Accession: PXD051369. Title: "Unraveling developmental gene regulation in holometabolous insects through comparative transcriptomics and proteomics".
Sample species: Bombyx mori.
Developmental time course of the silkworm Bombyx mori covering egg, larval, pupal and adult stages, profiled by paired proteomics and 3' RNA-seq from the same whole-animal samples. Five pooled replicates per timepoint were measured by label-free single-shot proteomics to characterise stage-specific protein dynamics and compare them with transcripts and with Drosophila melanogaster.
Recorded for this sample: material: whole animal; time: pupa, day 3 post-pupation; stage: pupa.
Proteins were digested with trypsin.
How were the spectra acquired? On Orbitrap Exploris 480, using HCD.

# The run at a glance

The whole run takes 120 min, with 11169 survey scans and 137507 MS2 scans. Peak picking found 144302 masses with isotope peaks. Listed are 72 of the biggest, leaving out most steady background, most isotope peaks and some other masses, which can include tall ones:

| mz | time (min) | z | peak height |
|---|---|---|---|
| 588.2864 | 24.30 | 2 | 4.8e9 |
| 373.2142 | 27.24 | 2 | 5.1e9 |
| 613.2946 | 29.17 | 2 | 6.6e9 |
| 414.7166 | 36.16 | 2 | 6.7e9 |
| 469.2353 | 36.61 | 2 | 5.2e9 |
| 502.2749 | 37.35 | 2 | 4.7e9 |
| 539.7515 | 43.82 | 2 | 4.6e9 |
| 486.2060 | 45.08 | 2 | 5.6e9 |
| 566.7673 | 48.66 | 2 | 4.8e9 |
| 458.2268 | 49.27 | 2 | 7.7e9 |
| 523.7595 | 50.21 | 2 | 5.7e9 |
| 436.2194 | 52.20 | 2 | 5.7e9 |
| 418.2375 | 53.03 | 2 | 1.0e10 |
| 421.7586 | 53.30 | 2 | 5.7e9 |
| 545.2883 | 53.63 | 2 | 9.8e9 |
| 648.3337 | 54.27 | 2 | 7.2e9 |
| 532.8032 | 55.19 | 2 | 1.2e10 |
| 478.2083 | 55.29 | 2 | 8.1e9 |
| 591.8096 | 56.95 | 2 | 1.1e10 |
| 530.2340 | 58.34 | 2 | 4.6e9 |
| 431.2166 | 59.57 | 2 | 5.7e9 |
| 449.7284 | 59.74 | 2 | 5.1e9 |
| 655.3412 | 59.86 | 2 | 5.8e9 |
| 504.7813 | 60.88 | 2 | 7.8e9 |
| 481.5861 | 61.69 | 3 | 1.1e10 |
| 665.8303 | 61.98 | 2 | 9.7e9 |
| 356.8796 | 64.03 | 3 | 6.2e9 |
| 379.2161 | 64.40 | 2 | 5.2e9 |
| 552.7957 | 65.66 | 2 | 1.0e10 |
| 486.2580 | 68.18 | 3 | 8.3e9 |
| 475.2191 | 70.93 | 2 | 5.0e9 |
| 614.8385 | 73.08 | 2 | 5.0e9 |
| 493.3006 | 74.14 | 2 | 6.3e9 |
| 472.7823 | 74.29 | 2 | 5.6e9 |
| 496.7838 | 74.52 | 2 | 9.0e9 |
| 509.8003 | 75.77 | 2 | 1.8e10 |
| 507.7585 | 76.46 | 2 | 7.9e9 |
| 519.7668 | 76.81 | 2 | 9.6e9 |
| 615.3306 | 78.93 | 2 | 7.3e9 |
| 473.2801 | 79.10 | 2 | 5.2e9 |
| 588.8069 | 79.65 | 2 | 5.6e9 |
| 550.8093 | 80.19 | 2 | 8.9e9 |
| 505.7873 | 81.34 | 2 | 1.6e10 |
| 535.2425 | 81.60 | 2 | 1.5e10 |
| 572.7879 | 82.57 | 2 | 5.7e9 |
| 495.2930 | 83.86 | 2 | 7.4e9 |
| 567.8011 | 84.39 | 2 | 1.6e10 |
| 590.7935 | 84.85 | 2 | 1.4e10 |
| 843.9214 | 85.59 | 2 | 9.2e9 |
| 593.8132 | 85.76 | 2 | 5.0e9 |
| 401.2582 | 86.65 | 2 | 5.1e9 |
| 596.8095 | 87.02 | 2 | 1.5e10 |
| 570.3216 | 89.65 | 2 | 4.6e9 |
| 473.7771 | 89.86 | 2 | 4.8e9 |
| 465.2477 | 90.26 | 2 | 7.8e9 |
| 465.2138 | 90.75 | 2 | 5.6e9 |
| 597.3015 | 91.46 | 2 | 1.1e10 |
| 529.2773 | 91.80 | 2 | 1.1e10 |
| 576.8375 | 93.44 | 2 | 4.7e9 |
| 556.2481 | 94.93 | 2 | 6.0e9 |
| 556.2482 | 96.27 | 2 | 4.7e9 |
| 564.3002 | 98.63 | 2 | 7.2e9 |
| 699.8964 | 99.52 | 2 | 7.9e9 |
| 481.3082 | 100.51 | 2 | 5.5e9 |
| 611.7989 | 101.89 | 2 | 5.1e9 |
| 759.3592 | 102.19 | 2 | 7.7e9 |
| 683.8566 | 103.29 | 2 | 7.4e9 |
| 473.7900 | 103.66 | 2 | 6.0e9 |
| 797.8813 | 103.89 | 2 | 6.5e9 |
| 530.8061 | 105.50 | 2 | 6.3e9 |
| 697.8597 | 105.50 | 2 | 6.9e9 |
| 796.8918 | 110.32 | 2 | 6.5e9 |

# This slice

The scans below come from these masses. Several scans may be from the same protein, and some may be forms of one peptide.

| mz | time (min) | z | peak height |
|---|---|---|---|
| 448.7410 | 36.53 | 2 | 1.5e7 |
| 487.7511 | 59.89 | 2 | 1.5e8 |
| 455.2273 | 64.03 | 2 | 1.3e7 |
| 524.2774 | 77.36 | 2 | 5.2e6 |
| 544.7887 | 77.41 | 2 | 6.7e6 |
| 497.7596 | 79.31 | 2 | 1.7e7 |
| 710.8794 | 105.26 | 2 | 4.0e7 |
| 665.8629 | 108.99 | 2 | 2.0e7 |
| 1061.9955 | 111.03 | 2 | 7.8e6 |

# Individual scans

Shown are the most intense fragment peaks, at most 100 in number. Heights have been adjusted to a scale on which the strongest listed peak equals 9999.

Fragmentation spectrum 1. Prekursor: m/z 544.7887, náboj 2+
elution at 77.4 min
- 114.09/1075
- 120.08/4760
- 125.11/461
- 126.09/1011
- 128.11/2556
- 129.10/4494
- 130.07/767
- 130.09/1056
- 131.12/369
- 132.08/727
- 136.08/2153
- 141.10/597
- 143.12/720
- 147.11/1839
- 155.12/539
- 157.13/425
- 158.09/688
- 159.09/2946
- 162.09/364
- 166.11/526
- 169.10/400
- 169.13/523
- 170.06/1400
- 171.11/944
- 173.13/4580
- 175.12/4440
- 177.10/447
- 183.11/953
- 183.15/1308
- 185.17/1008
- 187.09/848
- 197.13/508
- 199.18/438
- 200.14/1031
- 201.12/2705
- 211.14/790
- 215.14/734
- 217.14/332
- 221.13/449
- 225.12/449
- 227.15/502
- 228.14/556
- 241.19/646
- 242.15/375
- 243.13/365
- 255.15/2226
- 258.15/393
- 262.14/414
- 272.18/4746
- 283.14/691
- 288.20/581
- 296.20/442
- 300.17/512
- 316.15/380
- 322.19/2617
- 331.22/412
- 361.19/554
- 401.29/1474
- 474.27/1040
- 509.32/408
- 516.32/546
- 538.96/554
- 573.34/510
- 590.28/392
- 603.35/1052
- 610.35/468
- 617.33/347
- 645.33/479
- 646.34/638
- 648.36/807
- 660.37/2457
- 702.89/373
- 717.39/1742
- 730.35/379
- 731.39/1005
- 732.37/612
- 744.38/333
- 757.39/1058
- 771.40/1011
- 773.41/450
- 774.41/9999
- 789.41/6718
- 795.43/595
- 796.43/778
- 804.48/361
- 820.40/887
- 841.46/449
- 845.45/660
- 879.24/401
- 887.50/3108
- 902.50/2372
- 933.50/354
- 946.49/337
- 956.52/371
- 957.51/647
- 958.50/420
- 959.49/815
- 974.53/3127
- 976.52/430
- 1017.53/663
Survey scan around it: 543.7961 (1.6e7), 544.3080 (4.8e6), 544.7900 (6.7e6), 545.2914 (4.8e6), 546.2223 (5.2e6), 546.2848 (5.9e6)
What each peak is: 158.09 is y1-NH3, 159.09 is W immonium, 175.12 is y1, 272.18 is a2, 300.17 is b2, 316.15 is internal-ESV, 361.19 is y3, 474.27 is y4, 660.37 is y6, 771.40 is y7-H2O, 789.41 is y7, 902.50 is y8
Plausible peptides:
  WIESVIGER | very high, 98%
Source protein: Transgelin (732975, Q1HPV5)

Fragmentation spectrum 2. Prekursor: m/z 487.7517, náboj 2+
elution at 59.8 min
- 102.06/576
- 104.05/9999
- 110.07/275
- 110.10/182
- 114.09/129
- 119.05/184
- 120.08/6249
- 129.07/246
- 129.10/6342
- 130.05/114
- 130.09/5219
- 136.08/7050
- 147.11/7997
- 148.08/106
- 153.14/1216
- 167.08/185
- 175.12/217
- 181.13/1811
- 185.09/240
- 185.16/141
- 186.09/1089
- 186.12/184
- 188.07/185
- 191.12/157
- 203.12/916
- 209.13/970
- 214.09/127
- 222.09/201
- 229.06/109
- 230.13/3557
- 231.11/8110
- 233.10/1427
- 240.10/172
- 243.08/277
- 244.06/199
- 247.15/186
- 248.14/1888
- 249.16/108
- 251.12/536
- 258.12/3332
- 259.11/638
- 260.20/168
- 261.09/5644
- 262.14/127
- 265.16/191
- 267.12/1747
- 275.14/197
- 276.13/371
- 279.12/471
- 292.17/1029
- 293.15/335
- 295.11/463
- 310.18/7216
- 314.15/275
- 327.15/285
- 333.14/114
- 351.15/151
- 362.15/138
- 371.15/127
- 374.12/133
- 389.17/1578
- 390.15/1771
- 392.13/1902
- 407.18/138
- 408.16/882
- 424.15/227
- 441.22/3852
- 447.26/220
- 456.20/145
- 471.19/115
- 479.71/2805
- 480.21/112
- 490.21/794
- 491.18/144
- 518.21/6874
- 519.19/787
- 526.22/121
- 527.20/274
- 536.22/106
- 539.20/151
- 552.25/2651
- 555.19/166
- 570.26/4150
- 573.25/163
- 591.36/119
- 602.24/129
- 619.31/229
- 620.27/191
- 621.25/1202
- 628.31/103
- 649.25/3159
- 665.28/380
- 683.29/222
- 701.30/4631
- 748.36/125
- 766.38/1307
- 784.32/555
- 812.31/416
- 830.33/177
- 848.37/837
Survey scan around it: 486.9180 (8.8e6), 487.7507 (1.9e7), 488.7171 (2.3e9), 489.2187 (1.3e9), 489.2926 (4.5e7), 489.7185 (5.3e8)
What each peak is: no ion series assigned
Plausible peptides: unknown
Several fragments fit a peptide of similar m/z: QFMEMYK [z=2] - 147.11 is y1, 276.13 is b2, 310.18 is y2, 407.18 is b3, 441.22 is y3, 536.22 is b4, 570.26 is y4, 701.30 is y5, 848.37 is y6

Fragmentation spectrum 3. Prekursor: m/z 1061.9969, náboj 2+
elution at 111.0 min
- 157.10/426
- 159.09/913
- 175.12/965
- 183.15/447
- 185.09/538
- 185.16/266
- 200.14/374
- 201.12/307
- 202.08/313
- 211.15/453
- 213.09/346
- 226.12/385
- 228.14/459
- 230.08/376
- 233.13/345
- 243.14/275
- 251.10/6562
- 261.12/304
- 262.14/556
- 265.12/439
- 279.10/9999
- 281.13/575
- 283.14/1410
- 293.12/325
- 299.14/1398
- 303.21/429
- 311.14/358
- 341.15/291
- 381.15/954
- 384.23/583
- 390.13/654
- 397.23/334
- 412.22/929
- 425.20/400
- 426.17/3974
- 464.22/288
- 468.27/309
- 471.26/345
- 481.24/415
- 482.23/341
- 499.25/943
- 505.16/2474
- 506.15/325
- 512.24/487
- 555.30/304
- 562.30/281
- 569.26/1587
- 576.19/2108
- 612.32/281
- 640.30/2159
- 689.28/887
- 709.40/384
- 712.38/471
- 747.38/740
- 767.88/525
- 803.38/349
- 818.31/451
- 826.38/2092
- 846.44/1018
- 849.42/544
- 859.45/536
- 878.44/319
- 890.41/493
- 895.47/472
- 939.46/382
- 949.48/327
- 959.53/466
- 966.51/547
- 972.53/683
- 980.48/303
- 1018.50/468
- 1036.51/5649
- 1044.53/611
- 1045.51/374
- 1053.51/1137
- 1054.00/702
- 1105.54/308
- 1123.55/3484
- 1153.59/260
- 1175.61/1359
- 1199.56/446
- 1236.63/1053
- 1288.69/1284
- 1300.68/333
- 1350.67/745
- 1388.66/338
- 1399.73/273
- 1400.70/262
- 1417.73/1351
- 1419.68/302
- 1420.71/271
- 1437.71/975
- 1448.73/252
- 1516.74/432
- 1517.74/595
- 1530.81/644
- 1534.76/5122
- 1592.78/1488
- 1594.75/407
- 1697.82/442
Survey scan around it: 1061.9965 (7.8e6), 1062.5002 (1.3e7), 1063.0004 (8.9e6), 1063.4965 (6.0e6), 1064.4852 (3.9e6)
What each peak is: 157.10 is internal-PS-CO, 159.09 is W immonium, 183.15 is internal-PL-CO, 185.09 is internal-PS, 200.14 is internal-NL-CO, 201.12 is internal-LS, 202.08 is internal-SN, 211.15 is internal-PL, 228.14 is internal-NL, 233.13 is internal-YP-CO, 251.10 is a2, 261.12 is internal-YP, 262.14 is y2, 279.10 is b2, 281.13 is internal-PSN-H2O, 283.14 is internal-YF-CO, 299.14 is internal-PSN, 311.14 is internal-YF, 397.23 is internal-PLW, 412.22 is internal-PSNL, 425.20 is y3, 426.17 is b3, 468.27 is internal-PLWA, 499.25 is internal-PSNLS, 512.24 is y4, 569.26 is y5, 640.30 is y6, 767.88 is y14 2+, 826.38 is y7, 849.42 is y15 2+, 939.46 is y8, 1018.50 is y9-H2O, 1036.51 is y9, 1105.54 is y10-H2O, 1123.55 is y10, 1236.63 is y11, 1350.67 is y12, 1437.71 is y13, 1516.74 is y14-H2O, 1517.74 is y14-NH3, 1534.76 is y14, 1697.82 is y15
Plausible peptides:
  DYFYPSNLSPLWAGSYDK | very high, 99%
Source protein: Trehalase (692454, A0A8R2M9X6)

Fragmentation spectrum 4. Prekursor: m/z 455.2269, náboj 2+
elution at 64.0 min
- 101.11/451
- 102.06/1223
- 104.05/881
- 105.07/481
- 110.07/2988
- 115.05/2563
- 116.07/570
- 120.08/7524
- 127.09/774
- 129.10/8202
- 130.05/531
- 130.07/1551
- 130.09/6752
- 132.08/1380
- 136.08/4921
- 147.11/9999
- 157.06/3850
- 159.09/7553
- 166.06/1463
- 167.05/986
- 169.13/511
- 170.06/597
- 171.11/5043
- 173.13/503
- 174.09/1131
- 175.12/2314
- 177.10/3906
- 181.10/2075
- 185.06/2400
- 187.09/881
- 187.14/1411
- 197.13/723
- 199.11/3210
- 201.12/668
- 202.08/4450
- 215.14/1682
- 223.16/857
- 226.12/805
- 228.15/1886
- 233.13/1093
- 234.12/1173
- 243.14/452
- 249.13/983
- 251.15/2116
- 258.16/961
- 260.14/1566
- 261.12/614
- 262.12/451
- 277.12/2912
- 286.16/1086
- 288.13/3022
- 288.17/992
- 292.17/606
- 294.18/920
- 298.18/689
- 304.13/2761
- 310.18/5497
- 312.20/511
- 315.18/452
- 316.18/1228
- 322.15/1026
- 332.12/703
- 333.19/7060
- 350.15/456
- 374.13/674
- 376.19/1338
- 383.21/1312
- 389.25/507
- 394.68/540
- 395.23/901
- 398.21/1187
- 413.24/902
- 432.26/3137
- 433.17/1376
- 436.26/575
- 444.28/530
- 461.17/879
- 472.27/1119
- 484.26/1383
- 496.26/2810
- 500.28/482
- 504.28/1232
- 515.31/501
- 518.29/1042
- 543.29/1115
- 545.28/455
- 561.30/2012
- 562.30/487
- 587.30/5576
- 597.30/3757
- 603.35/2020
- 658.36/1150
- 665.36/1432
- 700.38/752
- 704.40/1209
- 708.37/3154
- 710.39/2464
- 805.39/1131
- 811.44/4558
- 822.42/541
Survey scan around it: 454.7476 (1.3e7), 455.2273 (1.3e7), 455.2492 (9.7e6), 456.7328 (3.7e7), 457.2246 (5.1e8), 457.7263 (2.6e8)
What each peak is: 101.11 is K immonium, 102.06 is E immonium, 120.08 is F immonium, 129.10 is y1-H2O, 130.09 is y1-NH3, 147.11 is y1, 159.09 is W immonium, 174.09 is a2, 185.06 is b2-NH3, 202.08 is b2, 315.18 is y2-H2O, 332.12 is b3-NH3, 333.19 is y2, 376.19 is internal-FEV, 432.26 is y3, 461.17 is b4-NH3, 543.29 is y4-H2O, 561.30 is y4, 708.37 is y5, 805.39 is y6-NH3, 822.42 is y6
Plausible peptides:
  SNFEVWK | very high, 99%
Source protein: Trehalase (692454, A0A8R2M9X6)
Looks chimeric with: RAPFDLFENKK [z=3] - 228.15 is b2, 389.25 is y3, 472.27 is b4, 587.30 is b5, 665.36 is y5, 700.38 is b6

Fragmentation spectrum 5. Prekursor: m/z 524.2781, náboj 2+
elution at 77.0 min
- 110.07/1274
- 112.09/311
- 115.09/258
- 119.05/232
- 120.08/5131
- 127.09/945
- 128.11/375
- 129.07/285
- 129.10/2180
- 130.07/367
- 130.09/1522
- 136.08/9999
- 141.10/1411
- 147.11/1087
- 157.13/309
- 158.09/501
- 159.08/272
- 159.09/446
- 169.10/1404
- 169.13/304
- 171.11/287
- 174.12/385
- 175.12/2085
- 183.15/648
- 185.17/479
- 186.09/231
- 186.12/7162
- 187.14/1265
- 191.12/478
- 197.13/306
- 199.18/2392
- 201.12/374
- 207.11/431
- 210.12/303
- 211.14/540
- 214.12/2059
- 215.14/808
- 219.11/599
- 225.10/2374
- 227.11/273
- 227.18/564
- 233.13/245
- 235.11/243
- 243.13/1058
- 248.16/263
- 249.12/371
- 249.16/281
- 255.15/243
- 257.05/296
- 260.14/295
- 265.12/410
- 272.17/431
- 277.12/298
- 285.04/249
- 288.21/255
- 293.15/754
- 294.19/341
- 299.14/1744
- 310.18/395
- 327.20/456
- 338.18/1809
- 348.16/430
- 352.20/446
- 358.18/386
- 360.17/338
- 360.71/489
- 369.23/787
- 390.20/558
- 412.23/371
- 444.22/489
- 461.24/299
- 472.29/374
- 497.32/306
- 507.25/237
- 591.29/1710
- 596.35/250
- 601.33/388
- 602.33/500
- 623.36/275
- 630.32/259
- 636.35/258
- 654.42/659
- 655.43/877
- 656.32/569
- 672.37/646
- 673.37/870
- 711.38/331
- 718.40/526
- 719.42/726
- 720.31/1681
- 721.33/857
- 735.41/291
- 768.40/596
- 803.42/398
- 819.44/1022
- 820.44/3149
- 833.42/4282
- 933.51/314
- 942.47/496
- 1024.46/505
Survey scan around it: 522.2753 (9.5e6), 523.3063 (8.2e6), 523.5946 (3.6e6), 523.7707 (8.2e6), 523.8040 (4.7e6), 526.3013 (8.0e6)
What each peak is: no ion series assigned
Plausible peptides: unidentified

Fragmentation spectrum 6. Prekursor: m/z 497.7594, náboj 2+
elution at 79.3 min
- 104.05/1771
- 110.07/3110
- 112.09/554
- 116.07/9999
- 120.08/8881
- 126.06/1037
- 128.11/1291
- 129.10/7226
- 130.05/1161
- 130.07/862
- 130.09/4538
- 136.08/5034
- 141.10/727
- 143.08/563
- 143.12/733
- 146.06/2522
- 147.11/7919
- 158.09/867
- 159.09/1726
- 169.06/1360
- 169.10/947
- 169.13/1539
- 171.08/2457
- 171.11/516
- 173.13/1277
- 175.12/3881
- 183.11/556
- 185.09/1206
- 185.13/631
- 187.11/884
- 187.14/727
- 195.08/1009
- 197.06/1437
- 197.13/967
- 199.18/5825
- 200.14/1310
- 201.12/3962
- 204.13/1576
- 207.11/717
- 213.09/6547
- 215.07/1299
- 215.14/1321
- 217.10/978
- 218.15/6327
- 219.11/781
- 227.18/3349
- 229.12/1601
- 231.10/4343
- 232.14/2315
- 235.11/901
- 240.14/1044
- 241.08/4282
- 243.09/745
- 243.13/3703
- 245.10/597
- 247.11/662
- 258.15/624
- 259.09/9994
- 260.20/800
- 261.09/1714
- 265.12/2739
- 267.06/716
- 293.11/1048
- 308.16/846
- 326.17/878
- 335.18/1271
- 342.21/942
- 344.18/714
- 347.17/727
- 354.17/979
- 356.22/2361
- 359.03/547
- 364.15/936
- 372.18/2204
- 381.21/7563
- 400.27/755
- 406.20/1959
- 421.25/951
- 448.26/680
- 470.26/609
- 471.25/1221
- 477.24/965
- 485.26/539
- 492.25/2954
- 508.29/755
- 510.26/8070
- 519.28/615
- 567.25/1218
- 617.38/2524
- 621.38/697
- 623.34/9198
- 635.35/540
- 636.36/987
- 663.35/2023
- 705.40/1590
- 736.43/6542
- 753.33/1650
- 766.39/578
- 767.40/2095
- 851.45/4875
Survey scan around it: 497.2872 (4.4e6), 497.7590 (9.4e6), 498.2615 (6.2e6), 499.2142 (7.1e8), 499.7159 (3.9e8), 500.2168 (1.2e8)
What each peak is: no ion series assigned
Plausible peptides: no confident match

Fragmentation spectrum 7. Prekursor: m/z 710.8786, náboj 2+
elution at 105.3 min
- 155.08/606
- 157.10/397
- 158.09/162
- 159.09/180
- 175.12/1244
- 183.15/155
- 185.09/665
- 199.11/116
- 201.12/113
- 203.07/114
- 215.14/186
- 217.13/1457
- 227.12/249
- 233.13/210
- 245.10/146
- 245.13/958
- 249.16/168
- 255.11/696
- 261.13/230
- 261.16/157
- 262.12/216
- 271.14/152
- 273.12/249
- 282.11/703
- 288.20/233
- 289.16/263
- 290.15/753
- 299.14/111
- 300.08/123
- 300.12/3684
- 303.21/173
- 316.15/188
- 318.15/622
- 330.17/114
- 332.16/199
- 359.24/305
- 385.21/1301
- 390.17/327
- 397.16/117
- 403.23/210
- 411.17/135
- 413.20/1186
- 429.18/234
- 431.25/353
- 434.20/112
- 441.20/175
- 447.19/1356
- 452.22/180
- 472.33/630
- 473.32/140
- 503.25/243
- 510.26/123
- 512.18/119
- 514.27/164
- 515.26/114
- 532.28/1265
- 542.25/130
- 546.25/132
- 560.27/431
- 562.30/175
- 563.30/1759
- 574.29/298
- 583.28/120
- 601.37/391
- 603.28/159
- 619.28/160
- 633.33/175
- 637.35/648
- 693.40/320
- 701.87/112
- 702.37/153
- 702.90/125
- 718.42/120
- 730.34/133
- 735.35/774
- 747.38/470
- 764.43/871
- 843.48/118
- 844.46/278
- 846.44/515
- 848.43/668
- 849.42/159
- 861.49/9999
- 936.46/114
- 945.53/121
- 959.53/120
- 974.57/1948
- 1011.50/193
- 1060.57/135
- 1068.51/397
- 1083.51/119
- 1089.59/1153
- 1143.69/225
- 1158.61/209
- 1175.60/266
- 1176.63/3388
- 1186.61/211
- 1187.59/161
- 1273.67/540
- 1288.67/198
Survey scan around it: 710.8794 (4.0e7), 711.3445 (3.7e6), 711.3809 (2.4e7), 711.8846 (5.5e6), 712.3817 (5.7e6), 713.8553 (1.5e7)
What each peak is: 157.10 is internal-PS-CO, 158.09 is y1-NH3, 175.12 is y1, 185.09 is internal-PS, 203.07 is internal-SD, 217.13 is a2, 227.12 is b2-H2O, 233.13 is internal-PY-CO, 245.13 is b2, 261.13 is internal-PY, 282.11 is internal-PSD-H2O, 288.20 is y2, 300.12 is internal-PSD, 316.15 is internal-SDL, 332.16 is b3, 359.24 is y3, 390.17 is internal-PYE, 413.20 is internal-PSDL, 429.18 is b4-H2O, 431.25 is y7 2+, 447.19 is b4, 472.33 is y4, 503.25 is internal-LPYE, 510.26 is internal-PSDLP, 532.28 is a5, 542.25 is b5-H2O, 560.27 is b5, 574.29 is internal-PYELA, 601.37 is y5, 637.35 is y11 2+, 701.87 is prec-H2O 2+, 702.37 is prec-NH3 2+, 764.43 is y6, 843.48 is y7-H2O, 844.46 is y7-NH3, 861.49 is y7, 974.57 is y8, 1089.59 is y9, 1158.61 is y10-H2O, 1176.63 is y10, 1273.67 is y11
Plausible peptides:
  FPSDLPYELALR | very high, 99%
Source protein: Transgelin (732975, Q1HPV5)

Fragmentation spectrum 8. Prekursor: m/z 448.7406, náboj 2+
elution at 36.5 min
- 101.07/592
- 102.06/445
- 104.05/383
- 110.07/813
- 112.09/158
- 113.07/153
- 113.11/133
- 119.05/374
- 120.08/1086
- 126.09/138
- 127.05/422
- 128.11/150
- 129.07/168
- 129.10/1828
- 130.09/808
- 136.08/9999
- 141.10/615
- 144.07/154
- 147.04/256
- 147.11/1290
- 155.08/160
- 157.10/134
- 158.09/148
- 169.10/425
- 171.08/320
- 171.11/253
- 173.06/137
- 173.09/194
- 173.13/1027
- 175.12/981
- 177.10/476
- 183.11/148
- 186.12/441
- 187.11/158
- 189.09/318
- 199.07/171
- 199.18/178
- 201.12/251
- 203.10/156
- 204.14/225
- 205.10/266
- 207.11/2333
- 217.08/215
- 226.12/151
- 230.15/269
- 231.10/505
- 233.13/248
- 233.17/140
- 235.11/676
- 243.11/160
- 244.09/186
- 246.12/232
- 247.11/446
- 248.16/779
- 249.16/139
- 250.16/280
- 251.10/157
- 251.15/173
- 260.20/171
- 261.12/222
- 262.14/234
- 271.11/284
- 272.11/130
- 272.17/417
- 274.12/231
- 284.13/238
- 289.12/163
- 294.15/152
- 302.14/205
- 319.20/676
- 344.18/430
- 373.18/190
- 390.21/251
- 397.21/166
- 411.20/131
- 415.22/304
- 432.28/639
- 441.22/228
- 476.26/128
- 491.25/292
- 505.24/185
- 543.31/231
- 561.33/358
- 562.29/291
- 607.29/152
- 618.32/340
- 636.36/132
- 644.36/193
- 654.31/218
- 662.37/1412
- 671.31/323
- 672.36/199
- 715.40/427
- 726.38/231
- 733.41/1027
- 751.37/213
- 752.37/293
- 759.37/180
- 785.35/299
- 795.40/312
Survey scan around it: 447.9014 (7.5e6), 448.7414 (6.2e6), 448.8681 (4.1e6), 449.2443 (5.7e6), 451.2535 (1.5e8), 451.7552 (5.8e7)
What each peak is: 102.06 is E immonium, 129.10 is y1-H2O, 130.09 is y1-NH3, 136.08 is Y immonium, 147.11 is y1, 155.08 is internal-AT-H2O, 173.09 is internal-AT, 207.11 is a2, 230.15 is y2-H2O, 235.11 is b2, 248.16 is y2, 284.13 is internal-ATE-H2O, 302.14 is internal-ATE, 319.20 is y3, 344.18 is internal-TEL, 415.22 is internal-ATEL, 432.28 is y4, 561.33 is y5, 644.36 is y6-H2O, 662.37 is y6, 715.40 is y7-H2O, 733.41 is y7
Plausible peptides:
  YATELATK | very high, 99%
Source protein: Trehalase (692454, A0A8R2M9X6)

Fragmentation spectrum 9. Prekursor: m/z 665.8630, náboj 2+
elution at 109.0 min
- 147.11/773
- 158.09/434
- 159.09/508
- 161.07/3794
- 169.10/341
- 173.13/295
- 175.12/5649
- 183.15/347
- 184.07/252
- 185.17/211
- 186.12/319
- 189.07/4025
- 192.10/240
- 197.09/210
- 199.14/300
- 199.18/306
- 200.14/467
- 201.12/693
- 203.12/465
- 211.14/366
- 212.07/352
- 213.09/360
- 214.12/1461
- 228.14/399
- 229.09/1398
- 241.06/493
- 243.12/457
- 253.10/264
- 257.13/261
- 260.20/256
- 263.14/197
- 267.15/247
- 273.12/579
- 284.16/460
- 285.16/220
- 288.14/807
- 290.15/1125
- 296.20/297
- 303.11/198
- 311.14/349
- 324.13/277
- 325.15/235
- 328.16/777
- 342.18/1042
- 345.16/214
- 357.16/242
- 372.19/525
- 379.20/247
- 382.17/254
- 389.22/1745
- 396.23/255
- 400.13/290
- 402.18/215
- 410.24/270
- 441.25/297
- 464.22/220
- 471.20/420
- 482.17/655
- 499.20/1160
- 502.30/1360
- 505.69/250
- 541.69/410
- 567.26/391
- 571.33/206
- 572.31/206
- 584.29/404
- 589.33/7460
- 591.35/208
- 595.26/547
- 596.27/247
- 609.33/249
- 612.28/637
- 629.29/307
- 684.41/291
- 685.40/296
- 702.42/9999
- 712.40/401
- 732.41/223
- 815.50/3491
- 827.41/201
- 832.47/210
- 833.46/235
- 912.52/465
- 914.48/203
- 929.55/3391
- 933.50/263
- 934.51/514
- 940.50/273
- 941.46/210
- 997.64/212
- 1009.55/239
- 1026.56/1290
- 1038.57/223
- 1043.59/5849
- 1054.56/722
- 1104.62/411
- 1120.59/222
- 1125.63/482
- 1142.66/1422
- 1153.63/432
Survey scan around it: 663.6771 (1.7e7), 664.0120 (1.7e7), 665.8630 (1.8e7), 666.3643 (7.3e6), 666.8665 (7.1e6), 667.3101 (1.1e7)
What each peak is: 158.09 is y1-NH3, 161.07 is a2, 173.13 is internal-LS-CO, 175.12 is y1, 186.12 is internal-VN-CO, 189.07 is b2, 200.14 is internal-NL-CO, 201.12 is internal-LS, 214.12 is internal-VN, 228.14 is internal-NL, 229.09 is internal-NN, 273.12 is y2-NH3, 288.14 is b3, 290.15 is y2, 328.16 is internal-VNN, 342.18 is internal-NNL, 345.16 is internal-MVN, 372.19 is y3-NH3, 389.22 is y3, 402.18 is b4, 441.25 is internal-VNNL, 499.20 is b5-NH3, 502.30 is y4, 571.33 is y5-H2O, 572.31 is y5-NH3, 589.33 is y5, 612.28 is b6-NH3, 684.41 is y6-H2O, 702.42 is y6, 815.50 is y7, 912.52 is y8-NH3, 929.55 is y8, 1026.56 is y9-NH3, 1043.59 is y9, 1125.63 is y10-NH3, 1142.66 is y10
Plausible peptides:
  GMVNNLLSIVDR | very high, 99%
Source protein: Trehalase (692454, A0A8R2M9X6)

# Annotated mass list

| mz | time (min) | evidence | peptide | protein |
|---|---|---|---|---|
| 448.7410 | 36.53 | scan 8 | YATELATK | Trehalase (A0A8R2M9X6) |
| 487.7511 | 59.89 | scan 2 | no label | - |
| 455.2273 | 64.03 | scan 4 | SNFEVWK | Trehalase (A0A8R2M9X6) |
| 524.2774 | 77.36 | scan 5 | no label | - |
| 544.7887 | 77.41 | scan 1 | WIESVIGER | Transgelin (Q1HPV5) |
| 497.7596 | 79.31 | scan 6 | no label | - |
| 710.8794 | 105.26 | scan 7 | FPSDLPYELALR | Transgelin (Q1HPV5) |
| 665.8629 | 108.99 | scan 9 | GMVNNLLSIVDR | Trehalase (A0A8R2M9X6) |
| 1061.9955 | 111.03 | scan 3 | DYFYPSNLSPLWAGSYDK | Trehalase (A0A8R2M9X6) |

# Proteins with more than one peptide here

- Scans 1 and 7: 2 peptides of Transgelin (732975, Q1HPV5). These scans cover residues 24-44 of its 182 residues.
- Scans 3, 4, 8 and 9: 4 peptides of Trehalase (692454, A0A8R2M9X6). These scans cover residues 194-205, 412-429, 494-501 and 505-511 of its 642 residues.